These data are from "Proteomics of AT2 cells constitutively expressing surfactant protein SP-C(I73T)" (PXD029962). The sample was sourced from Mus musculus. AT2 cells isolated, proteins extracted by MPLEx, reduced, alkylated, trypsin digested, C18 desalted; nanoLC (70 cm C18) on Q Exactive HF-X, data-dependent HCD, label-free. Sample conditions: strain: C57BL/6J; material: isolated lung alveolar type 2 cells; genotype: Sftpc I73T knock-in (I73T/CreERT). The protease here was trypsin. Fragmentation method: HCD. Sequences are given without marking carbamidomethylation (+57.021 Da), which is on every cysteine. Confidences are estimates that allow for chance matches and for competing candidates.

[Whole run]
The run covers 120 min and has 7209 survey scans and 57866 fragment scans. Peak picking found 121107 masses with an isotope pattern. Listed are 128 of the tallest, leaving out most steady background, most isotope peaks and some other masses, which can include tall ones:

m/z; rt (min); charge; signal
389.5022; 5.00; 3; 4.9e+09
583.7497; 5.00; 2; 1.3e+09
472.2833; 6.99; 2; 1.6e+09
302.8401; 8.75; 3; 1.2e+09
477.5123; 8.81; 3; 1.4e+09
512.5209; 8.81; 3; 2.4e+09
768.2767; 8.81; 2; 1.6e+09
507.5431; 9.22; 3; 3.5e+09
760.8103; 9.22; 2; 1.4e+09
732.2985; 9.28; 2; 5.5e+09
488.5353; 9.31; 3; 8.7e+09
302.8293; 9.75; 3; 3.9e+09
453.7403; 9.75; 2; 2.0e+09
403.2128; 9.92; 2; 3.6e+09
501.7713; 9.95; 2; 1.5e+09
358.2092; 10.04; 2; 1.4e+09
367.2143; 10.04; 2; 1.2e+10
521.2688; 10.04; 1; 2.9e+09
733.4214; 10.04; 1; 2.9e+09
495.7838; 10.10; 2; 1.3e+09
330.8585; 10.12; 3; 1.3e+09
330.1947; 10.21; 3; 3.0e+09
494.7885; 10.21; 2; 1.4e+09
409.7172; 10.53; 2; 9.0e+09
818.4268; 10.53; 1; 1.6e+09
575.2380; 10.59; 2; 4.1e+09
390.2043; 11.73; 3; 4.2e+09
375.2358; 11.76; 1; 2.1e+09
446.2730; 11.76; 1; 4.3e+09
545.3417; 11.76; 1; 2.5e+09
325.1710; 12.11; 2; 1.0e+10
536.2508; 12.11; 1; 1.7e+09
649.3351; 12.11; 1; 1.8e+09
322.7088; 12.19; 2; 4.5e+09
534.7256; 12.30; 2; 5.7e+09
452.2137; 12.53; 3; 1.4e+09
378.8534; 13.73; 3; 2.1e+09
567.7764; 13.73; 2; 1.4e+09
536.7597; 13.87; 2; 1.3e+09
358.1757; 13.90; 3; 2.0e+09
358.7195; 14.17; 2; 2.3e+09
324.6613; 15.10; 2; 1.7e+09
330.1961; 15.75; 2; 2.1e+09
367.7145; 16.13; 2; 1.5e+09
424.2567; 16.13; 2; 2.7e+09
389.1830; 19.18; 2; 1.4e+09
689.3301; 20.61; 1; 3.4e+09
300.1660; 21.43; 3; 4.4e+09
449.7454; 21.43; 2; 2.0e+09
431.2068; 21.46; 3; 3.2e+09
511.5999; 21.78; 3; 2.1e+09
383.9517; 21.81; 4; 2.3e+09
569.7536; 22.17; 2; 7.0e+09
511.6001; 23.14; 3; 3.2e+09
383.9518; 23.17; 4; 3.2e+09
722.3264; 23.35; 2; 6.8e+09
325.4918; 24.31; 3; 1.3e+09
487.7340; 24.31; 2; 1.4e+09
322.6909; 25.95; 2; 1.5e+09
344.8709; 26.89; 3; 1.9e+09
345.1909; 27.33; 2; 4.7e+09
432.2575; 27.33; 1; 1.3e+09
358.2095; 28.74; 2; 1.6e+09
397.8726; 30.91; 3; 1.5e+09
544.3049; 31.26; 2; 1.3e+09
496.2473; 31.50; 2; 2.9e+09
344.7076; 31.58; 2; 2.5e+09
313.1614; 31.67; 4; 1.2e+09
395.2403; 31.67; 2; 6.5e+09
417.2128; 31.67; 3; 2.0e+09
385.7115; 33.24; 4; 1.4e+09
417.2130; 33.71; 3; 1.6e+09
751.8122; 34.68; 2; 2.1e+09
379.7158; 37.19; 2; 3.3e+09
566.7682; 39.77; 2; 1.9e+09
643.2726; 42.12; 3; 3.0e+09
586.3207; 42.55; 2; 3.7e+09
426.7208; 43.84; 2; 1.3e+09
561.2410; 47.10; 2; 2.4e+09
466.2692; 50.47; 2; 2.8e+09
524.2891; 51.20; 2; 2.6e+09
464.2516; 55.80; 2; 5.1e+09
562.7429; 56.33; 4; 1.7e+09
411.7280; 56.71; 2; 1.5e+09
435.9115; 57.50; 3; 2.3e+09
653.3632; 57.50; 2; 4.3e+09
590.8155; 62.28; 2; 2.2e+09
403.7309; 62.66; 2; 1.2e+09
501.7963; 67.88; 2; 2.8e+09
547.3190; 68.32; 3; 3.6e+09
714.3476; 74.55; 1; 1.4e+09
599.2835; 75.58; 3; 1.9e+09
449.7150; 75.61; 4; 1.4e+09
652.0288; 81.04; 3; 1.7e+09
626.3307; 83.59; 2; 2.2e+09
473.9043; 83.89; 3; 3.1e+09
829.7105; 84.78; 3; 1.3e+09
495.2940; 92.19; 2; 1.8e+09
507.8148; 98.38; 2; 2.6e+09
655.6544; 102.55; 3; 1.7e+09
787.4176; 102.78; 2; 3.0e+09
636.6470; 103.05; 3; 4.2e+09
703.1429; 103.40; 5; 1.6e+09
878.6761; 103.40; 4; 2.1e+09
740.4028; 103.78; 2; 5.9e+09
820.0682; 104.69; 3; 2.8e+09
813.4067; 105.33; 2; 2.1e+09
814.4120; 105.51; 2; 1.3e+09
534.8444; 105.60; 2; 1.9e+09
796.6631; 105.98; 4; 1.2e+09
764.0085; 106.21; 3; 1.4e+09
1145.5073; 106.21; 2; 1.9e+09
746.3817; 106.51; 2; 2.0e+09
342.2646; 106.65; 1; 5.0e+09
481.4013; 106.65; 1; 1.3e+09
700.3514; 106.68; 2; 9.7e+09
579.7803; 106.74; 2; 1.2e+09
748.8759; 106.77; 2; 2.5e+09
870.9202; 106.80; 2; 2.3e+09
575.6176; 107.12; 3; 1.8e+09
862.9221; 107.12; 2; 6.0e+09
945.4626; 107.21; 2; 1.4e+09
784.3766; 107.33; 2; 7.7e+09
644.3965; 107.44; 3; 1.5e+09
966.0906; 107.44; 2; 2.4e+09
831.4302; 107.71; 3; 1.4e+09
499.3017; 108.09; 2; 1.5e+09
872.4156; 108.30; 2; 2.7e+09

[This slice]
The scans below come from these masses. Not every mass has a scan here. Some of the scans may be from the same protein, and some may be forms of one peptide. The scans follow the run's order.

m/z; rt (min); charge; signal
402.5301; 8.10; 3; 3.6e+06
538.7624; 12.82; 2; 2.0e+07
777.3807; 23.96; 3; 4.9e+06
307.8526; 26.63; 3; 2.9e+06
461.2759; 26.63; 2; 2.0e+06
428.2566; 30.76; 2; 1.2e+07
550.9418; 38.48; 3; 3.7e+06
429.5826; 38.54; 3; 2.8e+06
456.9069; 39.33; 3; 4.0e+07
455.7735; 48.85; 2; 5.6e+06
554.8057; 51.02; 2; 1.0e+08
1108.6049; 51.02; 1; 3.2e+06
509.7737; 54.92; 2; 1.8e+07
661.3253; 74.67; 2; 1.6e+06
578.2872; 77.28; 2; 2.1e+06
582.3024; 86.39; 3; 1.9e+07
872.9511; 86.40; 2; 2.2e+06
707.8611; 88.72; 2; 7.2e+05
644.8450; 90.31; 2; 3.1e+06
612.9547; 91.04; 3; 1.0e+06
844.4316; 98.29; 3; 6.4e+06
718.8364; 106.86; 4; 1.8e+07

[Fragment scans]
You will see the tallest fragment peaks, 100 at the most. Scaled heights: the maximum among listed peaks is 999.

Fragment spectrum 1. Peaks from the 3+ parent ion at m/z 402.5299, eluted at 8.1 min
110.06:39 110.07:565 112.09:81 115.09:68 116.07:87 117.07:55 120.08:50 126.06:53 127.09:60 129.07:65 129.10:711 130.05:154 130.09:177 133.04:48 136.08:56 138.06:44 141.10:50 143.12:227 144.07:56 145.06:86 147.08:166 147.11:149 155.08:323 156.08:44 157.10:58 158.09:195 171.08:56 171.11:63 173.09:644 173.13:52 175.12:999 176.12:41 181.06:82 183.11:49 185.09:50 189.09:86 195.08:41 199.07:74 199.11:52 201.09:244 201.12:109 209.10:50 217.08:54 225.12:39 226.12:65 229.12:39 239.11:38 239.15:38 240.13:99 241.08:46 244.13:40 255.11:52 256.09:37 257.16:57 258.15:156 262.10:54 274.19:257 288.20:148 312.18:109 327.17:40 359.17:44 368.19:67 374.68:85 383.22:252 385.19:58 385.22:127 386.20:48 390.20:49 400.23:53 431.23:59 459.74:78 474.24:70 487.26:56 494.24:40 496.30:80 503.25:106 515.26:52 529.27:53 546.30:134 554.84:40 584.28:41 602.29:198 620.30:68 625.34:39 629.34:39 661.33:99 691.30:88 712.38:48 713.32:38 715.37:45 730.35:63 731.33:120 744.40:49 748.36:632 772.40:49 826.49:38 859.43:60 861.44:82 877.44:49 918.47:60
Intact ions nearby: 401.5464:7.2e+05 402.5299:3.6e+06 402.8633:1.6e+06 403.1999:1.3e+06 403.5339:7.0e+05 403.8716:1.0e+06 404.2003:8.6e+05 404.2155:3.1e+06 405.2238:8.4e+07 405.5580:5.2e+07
Top candidate: AESGLSDRKDQ, probability 0.99
Matched peaks: 112.09 immonium R-NH3, 129.07 y1-H2O, 130.05 y1-NH3, 147.08 y1, 173.09 a2, 201.09 b2, 240.13 int(SGL-H2O), 258.15 int(SGL), 262.10 y2, 359.17 int(SDR), 374.68 y6(2+), 390.20 y3, 400.23 int(DRK), 431.23 y7(2+), 459.74 y8(2+), 487.26 int(SDRK), 503.25 y9(2+), 515.26 int(DRKD), 529.27 y4-NH3, 546.30 y4, 661.33 y5, 730.35 y6-H2O, 731.33 y6-NH3, 748.36 y6, 861.44 y7, 918.47 y8

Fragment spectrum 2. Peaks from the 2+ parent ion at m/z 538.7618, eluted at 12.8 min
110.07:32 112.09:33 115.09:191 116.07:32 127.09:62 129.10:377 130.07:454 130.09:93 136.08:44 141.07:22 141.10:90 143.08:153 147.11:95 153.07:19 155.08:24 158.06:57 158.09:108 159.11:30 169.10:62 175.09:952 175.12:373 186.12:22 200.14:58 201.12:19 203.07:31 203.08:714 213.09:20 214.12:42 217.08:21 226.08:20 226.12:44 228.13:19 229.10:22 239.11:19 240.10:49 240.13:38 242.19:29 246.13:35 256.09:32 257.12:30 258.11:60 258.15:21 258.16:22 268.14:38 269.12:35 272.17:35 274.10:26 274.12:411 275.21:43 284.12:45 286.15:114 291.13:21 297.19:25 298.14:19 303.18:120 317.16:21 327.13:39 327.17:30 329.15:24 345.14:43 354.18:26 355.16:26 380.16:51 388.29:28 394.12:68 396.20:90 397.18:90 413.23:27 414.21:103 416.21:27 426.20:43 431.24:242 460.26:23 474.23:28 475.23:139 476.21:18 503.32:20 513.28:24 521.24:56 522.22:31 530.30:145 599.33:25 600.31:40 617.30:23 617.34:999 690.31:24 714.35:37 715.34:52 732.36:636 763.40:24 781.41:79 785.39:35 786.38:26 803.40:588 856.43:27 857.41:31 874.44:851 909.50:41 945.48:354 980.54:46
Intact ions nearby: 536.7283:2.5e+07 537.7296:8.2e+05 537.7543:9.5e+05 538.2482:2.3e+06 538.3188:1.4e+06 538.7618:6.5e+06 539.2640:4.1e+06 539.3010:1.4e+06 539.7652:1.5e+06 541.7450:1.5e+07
Top candidate: MAAADSVQQR, probability 0.99
Matched peaks: 112.09 immonium R-NH3, 115.09 int(AA-CO), 143.08 int(AA), 158.09 y1-NH3, 175.09 a2, 175.12 y1, 200.14 int(VQ-CO), 203.07 int(DS), 203.08 b2, 214.12 int(AAA), 228.13 int(VQ), 246.13 a3, 256.09 int(ADS-H2O), 257.12 int(QQ), 258.11 int(AAD), 274.10 int(ADS), 274.12 b3, 286.15 y2-NH3, 303.18 y2, 329.15 int(AAAD), 345.14 int(AADS), 413.23 y3-H2O, 414.21 y3-NH3, 431.24 y3, 513.28 y4-NH3, 530.30 y4, 599.33 y5-H2O, 600.31 y5-NH3, 617.34 y5, 714.35 y6-H2O, 715.34 y6-NH3, 732.36 y6, 785.39 y7-H2O, 786.38 y7-NH3, 803.40 y7, 856.43 y8-H2O, 857.41 y8-NH3, 874.44 y8, 945.48 y9

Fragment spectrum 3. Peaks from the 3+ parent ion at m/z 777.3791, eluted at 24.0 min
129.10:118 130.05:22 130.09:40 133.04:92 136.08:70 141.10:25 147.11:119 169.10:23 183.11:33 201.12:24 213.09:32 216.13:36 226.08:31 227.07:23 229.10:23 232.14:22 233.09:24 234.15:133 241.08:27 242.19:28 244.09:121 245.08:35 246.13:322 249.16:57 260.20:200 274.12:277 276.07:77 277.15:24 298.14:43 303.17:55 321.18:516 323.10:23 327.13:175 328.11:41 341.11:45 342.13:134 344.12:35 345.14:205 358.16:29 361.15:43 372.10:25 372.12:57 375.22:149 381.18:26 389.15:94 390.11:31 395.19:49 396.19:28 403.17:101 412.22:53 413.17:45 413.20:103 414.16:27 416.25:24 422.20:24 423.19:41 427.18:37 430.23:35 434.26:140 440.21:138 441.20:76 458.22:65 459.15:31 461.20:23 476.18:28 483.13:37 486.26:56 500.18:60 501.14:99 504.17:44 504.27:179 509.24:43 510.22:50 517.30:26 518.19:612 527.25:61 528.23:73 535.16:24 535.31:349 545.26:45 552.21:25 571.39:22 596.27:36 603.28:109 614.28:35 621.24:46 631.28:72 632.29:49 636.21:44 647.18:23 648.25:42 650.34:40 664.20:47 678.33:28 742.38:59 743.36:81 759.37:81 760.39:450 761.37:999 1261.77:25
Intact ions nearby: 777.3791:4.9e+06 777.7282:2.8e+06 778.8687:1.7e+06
Top candidate: no peptide assigned

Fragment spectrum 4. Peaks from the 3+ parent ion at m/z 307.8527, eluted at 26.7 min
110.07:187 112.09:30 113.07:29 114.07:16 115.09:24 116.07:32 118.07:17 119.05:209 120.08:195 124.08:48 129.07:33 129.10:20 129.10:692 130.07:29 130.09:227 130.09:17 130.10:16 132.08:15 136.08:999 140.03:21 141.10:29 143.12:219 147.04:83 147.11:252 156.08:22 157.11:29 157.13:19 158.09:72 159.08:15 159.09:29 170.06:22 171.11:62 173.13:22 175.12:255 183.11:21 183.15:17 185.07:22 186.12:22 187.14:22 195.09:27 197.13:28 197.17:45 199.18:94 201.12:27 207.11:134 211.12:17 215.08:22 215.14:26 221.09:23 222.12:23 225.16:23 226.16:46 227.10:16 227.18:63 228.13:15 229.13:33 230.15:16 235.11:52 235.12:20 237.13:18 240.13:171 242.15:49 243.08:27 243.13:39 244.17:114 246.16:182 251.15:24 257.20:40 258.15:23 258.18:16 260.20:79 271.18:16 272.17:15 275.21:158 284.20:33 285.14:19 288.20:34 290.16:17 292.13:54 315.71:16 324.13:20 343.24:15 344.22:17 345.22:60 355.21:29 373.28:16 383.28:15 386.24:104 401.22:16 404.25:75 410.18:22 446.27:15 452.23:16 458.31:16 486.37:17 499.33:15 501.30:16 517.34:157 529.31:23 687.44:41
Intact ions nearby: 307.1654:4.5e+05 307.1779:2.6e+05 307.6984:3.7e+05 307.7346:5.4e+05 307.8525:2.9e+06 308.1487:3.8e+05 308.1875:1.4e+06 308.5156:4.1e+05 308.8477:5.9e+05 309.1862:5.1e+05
Top candidate: YAGLLEKK, probability 0.99
Matched peaks: 129.10 y1-H2O, 130.09 y1-NH3, 136.08 immonium Y, 147.11 y1, 207.11 a2, 235.11 b2, 242.15 int(AGL), 257.20 y2-H2O, 258.18 y2-NH3, 275.21 y2, 284.20 int(GLL), 292.13 b3, 315.71 y5(2+), 344.22 y6(2+), 386.24 y3-H2O, 404.25 y3, 499.33 y4-H2O, 517.34 y4, 687.44 y6

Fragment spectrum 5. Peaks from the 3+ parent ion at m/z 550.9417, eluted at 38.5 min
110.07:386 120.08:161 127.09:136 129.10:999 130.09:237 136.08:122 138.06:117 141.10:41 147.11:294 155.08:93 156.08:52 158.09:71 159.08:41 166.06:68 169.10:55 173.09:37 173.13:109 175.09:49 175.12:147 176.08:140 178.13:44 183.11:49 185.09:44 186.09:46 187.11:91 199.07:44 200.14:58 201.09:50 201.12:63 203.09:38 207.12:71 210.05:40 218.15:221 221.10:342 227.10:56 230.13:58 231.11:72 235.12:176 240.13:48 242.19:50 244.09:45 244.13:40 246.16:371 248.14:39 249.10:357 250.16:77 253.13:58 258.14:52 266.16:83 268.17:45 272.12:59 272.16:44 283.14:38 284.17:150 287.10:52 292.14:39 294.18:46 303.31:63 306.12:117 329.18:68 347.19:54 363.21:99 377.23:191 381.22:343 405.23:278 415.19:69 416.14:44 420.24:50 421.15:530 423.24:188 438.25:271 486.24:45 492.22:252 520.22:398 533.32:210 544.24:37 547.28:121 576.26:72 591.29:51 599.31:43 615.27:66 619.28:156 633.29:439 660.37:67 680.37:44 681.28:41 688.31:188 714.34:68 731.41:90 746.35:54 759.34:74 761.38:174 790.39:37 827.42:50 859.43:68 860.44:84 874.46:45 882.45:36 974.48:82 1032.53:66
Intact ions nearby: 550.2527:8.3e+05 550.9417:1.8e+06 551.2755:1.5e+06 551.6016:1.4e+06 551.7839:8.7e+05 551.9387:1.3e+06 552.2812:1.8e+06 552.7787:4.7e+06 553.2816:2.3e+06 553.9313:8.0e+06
Top candidate: [Gln->pyro-Glu]-QHGDVVSAIKGGGDEAK, probability 0.99
Matched peaks: 110.07 immonium H, 129.10 y1-H2O, 130.09 y1-NH3, 147.11 y1, 200.14 y2-H2O, 201.12 y2-NH3, 218.15 y2, 221.10 a2, 240.13 int(VSA-H2O), 249.10 b2, 258.14 int(VSA), 272.12 int(GDV), 272.16 int(SAI), 287.10 int(GGGD), 306.12 b3, 329.18 y3-H2O, 347.19 y3, 421.15 b4, 492.22 a5, 520.22 b5, 576.26 y6, 591.29 a6, 615.27 y7-H2O, 619.28 b6, 633.29 y7, 688.31 b7-H2O, 759.34 b8-H2O, 761.38 y8, 874.46 y9, 1032.53 y11

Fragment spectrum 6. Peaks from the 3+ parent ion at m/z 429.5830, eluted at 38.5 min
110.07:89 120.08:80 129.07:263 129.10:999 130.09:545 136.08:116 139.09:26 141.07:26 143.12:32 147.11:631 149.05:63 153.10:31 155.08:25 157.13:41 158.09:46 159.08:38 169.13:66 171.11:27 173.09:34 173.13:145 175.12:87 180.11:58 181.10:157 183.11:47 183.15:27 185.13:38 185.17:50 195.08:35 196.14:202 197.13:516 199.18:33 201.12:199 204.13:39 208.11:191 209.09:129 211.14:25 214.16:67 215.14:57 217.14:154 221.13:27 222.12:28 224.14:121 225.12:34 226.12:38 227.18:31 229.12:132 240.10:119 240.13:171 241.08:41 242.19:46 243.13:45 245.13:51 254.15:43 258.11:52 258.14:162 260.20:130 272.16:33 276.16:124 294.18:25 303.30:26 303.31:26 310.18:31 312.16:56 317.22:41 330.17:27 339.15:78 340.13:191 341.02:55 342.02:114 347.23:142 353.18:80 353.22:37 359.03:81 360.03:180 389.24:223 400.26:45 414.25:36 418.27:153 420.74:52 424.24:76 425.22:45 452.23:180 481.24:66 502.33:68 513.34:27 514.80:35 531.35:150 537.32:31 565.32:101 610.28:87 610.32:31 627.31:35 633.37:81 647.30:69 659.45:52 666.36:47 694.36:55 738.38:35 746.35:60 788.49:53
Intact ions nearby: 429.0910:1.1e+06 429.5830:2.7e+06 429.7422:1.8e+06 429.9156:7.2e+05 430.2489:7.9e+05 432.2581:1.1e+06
Top candidate: QIEQEKLASLK, probability 0.99
Matched peaks: 129.10 y1-H2O, 130.09 y1-NH3, 147.11 y1, 201.12 y4-NH3(2+), 214.16 a2, 224.14 b2-H2O, 225.12 b2-NH3, 242.19 y2-H2O, 254.15 int(LAS-H2O), 260.20 y2, 272.16 int(LAS), 347.23 y3, 353.18 b3-H2O, 400.26 y4-H2O, 418.27 y4, 481.24 b4-H2O, 513.34 y5-H2O, 531.35 y5, 610.28 b5-H2O, 659.45 y6, 738.38 b6-H2O, 788.49 y7

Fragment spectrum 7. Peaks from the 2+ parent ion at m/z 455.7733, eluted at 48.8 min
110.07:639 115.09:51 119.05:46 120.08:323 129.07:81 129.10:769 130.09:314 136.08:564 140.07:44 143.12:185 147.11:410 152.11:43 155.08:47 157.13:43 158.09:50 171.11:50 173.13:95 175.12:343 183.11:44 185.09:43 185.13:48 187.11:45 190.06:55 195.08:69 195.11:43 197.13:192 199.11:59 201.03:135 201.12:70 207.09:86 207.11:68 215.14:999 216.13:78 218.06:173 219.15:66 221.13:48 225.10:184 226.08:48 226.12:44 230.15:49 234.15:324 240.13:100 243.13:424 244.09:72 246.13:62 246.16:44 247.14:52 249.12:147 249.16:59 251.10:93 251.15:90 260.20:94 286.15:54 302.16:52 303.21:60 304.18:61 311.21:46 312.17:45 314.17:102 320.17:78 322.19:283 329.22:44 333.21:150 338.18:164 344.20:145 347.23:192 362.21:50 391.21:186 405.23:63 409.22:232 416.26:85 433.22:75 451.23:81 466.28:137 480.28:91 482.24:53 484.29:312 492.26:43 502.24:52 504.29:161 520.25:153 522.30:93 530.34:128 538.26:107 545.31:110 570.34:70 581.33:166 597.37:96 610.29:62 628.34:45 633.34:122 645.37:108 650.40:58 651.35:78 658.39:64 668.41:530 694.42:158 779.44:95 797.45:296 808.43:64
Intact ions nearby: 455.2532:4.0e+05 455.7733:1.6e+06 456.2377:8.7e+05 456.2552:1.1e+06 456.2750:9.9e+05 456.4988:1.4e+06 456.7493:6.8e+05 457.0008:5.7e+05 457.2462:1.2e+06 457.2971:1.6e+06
Top candidate: ELALLHSK, probability 0.35; alternatively LEALLHSK, probability 0.25
Two adjacent residues could be the other way round.
Matched peaks under the best match: 110.07 immonium H, 129.10 y1-H2O, 130.09 y1-NH3, 147.11 y1, 215.14 a2, 216.13 y2-H2O, 234.15 y2, 243.13 b2, 314.17 b3, 320.17 int(LHS-H2O), 338.18 int(LHS), 466.28 y4-H2O, 484.29 y4, 597.37 y5, 650.40 y6-H2O, 668.41 y6

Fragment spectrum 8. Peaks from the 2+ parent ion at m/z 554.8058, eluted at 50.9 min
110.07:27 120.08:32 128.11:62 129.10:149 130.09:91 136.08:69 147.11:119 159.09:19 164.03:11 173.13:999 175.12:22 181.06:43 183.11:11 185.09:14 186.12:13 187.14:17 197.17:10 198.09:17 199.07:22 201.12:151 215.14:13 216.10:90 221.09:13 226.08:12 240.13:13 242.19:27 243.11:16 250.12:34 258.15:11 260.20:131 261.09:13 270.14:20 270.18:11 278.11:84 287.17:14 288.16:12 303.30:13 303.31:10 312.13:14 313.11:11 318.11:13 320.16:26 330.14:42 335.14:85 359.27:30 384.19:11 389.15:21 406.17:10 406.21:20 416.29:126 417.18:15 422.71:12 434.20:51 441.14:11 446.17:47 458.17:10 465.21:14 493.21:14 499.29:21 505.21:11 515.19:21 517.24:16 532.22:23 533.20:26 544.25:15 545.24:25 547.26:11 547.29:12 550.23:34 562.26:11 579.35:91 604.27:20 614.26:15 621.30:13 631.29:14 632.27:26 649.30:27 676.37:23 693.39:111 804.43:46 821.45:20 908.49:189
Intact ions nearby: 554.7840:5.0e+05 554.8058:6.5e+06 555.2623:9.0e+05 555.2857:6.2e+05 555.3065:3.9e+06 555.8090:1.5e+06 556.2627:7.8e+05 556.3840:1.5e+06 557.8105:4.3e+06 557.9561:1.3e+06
Top candidate: SLSQNYGVLK, probability 0.99
Matched peaks: 129.10 y1-H2O, 130.09 y1-NH3, 136.08 immonium Y, 147.11 y1, 173.13 a2, 183.11 b2-H2O, 198.09 int(SQ-H2O), 201.12 b2, 216.10 int(SQ), 221.09 int(YG), 242.19 y2-H2O, 243.11 int(QN), 250.12 int(NY-CO), 260.20 y2, 270.14 b3-H2O, 270.18 int(GVL), 278.11 int(NY), 288.16 b3, 312.13 int(SQN-H2O), 320.16 int(YGV), 330.14 int(SQN), 335.14 int(NYG), 359.27 y3, 406.17 int(QNY), 416.29 y4, 434.20 int(NYGV), 493.21 int(SQNY), 579.35 y5, 676.37 y6-NH3, 693.39 y6, 804.43 y7-NH3, 821.45 y7, 908.49 y8

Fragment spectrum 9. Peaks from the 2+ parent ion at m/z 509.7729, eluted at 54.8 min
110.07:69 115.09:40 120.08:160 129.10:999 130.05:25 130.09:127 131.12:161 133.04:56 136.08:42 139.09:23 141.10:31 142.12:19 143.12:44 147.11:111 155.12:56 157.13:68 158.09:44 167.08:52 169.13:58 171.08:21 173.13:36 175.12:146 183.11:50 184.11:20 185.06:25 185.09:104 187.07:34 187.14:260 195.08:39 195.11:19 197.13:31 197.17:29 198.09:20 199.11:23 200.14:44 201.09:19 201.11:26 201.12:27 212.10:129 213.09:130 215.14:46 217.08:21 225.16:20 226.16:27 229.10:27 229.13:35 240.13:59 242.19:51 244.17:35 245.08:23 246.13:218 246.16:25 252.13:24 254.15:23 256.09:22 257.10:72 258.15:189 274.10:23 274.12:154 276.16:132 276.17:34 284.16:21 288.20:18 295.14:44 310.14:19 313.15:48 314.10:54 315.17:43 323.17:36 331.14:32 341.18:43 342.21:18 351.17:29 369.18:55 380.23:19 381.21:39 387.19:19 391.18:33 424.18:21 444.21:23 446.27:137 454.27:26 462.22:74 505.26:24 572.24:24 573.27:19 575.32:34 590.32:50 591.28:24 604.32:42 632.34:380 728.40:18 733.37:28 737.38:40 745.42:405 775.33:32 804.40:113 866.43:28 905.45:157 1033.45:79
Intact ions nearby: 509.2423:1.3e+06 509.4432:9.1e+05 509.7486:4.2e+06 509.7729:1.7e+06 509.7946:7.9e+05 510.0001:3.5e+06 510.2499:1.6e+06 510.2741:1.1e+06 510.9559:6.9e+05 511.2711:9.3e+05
Top candidate: ICLGESIAR, probability 0.99
Matched peaks: 133.04 immonium C(cam), 158.09 y1-NH3, 175.12 y1, 229.13 y2-NH3, 246.13 a2, 246.16 y2, 256.09 int(GES-H2O), 274.10 int(GES), 274.12 b2, 331.14 int(CLG), 342.21 y3-NH3, 387.19 int(LGES), 446.27 y4, 573.27 b5, 575.32 y5, 632.34 y6, 728.40 y7-NH3, 745.42 y7, 905.45 y8

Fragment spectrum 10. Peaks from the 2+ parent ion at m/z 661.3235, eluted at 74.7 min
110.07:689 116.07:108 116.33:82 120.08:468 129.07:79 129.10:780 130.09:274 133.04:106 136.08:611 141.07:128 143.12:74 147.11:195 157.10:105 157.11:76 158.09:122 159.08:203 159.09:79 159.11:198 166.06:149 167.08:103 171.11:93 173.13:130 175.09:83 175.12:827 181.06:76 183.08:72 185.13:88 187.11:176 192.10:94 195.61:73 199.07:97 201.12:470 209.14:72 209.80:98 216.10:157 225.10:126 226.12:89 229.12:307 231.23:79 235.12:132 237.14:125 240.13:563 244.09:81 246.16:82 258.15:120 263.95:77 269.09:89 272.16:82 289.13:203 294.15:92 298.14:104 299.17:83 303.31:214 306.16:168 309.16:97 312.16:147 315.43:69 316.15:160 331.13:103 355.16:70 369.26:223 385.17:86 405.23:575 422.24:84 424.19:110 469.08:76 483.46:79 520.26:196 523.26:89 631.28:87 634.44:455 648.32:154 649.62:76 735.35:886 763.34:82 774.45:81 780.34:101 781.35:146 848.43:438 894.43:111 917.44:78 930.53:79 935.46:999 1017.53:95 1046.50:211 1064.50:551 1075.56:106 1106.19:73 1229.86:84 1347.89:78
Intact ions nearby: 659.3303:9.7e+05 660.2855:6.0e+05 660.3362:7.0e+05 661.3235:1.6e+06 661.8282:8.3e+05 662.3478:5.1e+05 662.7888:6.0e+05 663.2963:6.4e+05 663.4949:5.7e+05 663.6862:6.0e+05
Top candidate: ASVESLSQDVMR, probability 0.90
Matched peaks: 141.07 b2-H2O, 157.11 y1-H2O, 158.09 y1-NH3, 159.08 b2, 175.12 y1, 240.13 b3-H2O, 258.15 b3, 289.13 y2-NH3, 298.14 int(SVE-H2O), 306.16 y2, 316.15 int(SVE), 331.13 int(SQD), 405.23 y3, 520.26 y4, 631.28 y5-NH3, 648.32 y5, 735.35 y6, 848.43 y7, 917.44 y8-H2O, 935.46 y8, 1046.50 y9-H2O, 1064.50 y9

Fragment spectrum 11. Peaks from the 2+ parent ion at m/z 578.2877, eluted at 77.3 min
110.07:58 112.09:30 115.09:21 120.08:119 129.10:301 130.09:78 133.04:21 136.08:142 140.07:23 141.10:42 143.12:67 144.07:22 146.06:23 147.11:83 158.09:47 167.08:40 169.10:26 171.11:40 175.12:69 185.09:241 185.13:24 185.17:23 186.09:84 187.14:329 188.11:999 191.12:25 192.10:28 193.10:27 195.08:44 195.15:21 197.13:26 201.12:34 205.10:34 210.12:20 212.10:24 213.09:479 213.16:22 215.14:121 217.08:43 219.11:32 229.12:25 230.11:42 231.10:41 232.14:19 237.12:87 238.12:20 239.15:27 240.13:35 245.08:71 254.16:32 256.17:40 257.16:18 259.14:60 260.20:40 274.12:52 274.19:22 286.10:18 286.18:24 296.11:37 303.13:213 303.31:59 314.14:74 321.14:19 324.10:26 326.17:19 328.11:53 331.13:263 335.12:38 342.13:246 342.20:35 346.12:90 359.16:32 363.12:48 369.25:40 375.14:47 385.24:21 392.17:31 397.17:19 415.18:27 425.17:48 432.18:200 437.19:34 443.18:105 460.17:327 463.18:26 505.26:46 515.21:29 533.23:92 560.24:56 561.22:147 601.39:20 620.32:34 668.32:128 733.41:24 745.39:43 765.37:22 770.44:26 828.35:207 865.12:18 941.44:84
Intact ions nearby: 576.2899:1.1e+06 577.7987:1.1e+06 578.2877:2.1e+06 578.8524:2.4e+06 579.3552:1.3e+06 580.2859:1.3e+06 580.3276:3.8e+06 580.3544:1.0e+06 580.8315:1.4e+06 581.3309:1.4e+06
Top candidate: TLICYICGR, probability 0.99
Matched peaks: 112.09 immonium R-NH3, 133.04 immonium C(cam), 136.08 immonium Y, 158.09 y1-NH3, 175.12 y1, 187.14 a2, 197.13 b2-H2O, 215.14 b2, 232.14 y2, 375.14 y3-NH3, 392.17 y3, 505.26 y4, 668.32 y5, 828.35 y6, 941.44 y7

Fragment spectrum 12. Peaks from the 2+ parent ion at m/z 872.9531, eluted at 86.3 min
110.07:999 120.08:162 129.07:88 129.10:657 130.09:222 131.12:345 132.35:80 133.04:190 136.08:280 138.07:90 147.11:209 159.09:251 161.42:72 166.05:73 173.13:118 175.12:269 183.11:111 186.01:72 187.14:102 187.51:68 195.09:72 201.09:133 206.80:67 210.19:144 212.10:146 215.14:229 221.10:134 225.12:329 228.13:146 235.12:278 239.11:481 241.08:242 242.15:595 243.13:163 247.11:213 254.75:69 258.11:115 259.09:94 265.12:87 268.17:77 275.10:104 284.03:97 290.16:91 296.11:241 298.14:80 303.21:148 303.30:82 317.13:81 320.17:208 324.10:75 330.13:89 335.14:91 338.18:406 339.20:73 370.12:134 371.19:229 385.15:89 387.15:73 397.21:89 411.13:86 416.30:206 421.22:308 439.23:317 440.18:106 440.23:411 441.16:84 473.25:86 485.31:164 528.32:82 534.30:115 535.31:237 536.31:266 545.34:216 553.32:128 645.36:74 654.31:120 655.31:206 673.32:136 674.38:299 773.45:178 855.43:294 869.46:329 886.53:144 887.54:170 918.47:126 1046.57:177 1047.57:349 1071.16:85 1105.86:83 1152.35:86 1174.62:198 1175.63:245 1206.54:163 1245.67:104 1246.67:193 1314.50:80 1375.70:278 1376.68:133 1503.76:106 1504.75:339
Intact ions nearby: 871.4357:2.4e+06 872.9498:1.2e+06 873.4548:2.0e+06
Top candidate: IQEEAQCLVEELRK, probability 0.99
Matched peaks: 129.10 y1-H2O, 130.09 y1-NH3, 133.04 immonium C(cam), 147.11 y1, 225.12 b2-NH3, 242.15 b2, 303.21 y2, 371.19 b3, 416.30 y3, 528.32 y4-NH3, 545.34 y4, 674.38 y5, 773.45 y6, 886.53 y7, 1046.57 y8, 1174.62 y9, 1175.63 y9 iso1, 1245.67 y10, 1503.76 y12

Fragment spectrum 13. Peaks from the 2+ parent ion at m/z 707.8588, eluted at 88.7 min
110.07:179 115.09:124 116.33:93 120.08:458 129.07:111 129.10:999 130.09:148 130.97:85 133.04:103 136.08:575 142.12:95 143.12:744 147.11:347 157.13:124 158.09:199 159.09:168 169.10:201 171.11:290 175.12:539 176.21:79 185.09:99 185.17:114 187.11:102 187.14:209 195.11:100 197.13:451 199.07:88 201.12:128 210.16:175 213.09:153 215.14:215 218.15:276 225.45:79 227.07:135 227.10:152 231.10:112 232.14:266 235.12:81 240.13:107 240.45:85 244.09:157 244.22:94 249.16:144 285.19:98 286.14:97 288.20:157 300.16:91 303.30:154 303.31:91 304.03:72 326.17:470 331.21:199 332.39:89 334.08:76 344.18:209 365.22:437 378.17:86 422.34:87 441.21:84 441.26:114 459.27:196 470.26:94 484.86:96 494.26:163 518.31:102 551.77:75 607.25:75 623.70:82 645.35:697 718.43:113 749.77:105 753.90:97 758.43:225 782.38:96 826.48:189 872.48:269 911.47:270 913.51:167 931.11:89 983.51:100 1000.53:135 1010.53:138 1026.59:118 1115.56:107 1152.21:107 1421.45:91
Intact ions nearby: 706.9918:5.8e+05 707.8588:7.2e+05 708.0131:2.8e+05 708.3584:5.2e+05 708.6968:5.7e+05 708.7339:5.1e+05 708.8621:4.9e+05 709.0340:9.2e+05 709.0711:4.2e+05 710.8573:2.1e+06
Top candidate: GLEDQNLWQVGR, probability 0.99
Matched peaks: 143.12 a2, 158.09 y1-NH3, 159.09 immonium W, 171.11 b2, 175.12 y1, 232.14 y2, 300.16 b3, 331.21 y3, 441.26 y4-H2O, 459.27 y4, 645.35 y5, 758.43 y6, 872.48 y7, 983.51 y8-NH3, 1000.53 y8, 1115.56 y9

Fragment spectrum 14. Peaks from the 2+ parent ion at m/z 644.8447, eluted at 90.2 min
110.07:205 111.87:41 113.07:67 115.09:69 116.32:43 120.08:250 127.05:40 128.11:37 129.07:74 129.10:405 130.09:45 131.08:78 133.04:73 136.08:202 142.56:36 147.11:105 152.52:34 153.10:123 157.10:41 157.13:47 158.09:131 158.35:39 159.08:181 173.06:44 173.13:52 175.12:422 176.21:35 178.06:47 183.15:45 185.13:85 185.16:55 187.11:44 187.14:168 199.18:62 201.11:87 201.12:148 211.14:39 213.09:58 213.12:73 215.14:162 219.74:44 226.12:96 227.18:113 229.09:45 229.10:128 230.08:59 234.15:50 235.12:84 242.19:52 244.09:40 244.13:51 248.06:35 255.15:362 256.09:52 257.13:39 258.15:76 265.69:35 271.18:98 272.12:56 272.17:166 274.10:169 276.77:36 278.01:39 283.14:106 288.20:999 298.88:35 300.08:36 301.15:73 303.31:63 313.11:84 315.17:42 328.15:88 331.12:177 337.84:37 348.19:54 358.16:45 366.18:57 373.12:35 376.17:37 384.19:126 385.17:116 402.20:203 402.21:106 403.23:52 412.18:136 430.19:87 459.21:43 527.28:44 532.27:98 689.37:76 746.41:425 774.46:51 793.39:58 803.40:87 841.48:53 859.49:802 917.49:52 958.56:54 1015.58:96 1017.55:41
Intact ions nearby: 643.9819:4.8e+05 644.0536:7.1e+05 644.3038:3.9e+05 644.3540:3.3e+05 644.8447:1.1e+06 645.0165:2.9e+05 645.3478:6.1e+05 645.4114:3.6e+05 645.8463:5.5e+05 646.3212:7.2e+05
Top candidate: TGDGVITIEDLR, probability 0.99
Matched peaks: 131.08 a2, 158.09 y1-NH3, 159.08 b2, 175.12 y1, 230.08 int(GDG), 256.09 b3-H2O, 271.18 y2-NH3, 272.12 int(DGV), 274.10 b3, 288.20 y2, 313.11 b4-H2O, 331.12 b4, 358.16 int(IED), 402.20 a5, 403.23 y3, 412.18 b5-H2O, 430.19 b5, 459.21 int(TIED), 532.27 y4, 746.41 y6, 841.48 y7-H2O, 859.49 y7, 958.56 y8, 1015.58 y9

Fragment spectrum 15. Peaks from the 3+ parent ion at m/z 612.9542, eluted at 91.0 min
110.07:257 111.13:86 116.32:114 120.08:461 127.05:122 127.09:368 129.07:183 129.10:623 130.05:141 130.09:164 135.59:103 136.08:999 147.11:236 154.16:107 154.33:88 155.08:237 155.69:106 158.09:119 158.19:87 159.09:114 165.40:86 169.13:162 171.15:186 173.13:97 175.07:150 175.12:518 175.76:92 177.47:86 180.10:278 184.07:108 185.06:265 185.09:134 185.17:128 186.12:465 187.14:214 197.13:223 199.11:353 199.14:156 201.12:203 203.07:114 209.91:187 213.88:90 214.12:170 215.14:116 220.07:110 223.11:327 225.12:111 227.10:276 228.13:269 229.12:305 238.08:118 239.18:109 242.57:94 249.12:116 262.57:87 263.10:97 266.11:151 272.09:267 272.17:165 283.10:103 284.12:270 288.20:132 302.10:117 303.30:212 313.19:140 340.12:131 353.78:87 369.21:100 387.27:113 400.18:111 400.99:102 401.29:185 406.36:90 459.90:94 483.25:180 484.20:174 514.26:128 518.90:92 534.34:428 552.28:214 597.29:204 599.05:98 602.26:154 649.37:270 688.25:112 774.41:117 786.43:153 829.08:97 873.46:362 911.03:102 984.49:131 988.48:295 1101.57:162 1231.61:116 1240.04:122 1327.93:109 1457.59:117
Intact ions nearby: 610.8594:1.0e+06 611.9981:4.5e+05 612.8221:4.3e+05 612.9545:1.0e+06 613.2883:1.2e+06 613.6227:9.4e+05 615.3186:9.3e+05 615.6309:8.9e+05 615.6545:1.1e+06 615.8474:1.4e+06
Top candidate: DSSYGPEIDSHDFVLR, probability 0.99
Matched peaks: 110.07 immonium H, 120.08 immonium F, 136.08 immonium Y, 158.09 y1-NH3, 175.07 a2, 175.12 y1, 185.06 b2-H2O, 203.07 b2, 266.11 int(GPE-H2O), 272.09 b3-H2O, 284.12 int(GPE), 288.20 y2, 340.12 int(DSH), 387.27 y3, 534.34 y4, 649.37 y5, 786.43 y6, 873.46 y7, 988.48 y8, 1101.57 y9

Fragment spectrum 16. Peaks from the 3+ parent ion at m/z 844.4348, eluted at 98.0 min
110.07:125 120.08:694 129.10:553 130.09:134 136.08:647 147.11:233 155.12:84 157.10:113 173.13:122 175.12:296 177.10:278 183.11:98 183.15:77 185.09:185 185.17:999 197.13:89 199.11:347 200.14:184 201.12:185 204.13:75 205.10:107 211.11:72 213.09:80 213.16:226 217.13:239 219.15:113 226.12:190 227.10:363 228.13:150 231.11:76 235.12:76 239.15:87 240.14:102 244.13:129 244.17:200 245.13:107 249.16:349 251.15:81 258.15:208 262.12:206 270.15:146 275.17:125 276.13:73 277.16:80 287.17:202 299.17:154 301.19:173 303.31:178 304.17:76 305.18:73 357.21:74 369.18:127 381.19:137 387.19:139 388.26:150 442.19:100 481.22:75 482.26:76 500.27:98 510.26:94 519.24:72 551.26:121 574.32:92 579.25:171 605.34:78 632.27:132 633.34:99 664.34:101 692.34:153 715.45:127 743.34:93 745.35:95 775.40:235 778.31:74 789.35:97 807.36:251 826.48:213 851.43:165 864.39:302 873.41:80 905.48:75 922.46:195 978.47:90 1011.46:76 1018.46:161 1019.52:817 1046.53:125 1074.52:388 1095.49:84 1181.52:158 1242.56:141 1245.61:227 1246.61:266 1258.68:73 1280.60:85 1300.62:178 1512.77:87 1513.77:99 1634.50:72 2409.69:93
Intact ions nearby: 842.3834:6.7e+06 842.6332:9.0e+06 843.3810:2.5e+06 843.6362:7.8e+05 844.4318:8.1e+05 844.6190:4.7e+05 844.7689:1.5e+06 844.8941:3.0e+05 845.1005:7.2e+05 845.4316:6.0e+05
Top candidate: VIPSQEHLDGPLPEPFSNGEIQK, probability 0.90
Matched peaks: 110.07 immonium H, 120.08 immonium F, 129.10 y1-H2O, 130.09 y1-NH3, 147.11 y1, 185.17 a2, 213.16 b2, 258.15 y2-NH3, 275.17 y2, 388.26 y3, 442.19 int(PSQE), 500.27 y4-NH3, 510.26 b9(2+), 574.32 y5, 579.25 int(PSQEH), 632.27 int(PFSNGE), 692.34 int(PSQEHL), 775.40 y7, 922.46 y8, 1019.52 b9, 1245.61 y11, 1246.61 y11 iso1, 1512.77 b14, 1513.77 b14 iso1

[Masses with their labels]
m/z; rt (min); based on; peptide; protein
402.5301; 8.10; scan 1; AESGLSDRKDQ; Them6
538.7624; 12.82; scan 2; MAAADSVQQR; Srrm1
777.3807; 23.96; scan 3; no label; -
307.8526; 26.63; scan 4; YAGLLEKK; Pafah1b1
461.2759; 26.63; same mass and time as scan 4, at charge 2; YAGLLEKK; Pafah1b1
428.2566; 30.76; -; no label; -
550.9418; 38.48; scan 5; [Gln->pyro-Glu]-QHGDVVSAIKGGGDEAK; Nherf1
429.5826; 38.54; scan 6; QIEQEKLASLK; Srrm1
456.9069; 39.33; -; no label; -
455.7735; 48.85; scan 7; ELALLHSK (only a guess); Nectin4, if the peptide is right
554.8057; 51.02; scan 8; SLSQNYGVLK; Prdx2
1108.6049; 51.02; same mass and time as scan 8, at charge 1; SLSQNYGVLK; Prdx2
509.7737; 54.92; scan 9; ICLGESIAR; Cyp2b10 (or a close relative)
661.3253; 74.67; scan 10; ASVESLSQDVMR; Vps52
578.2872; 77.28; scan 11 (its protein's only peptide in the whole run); TLICYICGR; Znf474 (rests on one peptide)
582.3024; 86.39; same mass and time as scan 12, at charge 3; IQEEAQCLVEELRK; Cyp2b10
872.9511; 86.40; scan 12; IQEEAQCLVEELRK; Cyp2b10
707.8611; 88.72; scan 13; GLEDQNLWQVGR; Nectin4
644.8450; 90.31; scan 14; TGDGVITIEDLR; Capsl
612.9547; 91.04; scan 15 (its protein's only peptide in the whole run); DSSYGPEIDSHDFVLR; St3gal1 (rests on one peptide)
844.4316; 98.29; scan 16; VIPSQEHLDGPLPEPFSNGEIQK; Nherf1
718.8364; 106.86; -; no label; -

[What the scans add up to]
- Scans 2 and 6: 2 peptides of Serine/arginine repetitive matrix protein 1 (Srrm1, Q52KI8). These scans cover residues 135-145 and 471-480 of its 946 residues.
- Scans 5 and 16: 2 peptides of Na(+)/H(+) exchange regulatory cofactor NHE-RF1 (Nherf1, P70441). These scans cover residues 206-222 and 239-261 of its 355 residues.
- Scans 9 and 12: 2 peptides of Cytochrome P450 2B10 (Cyp2b10, P12791). These scans cover residues 146-159 and 444-452 of its 500 residues. 1 of the peptides could also come from a close relative.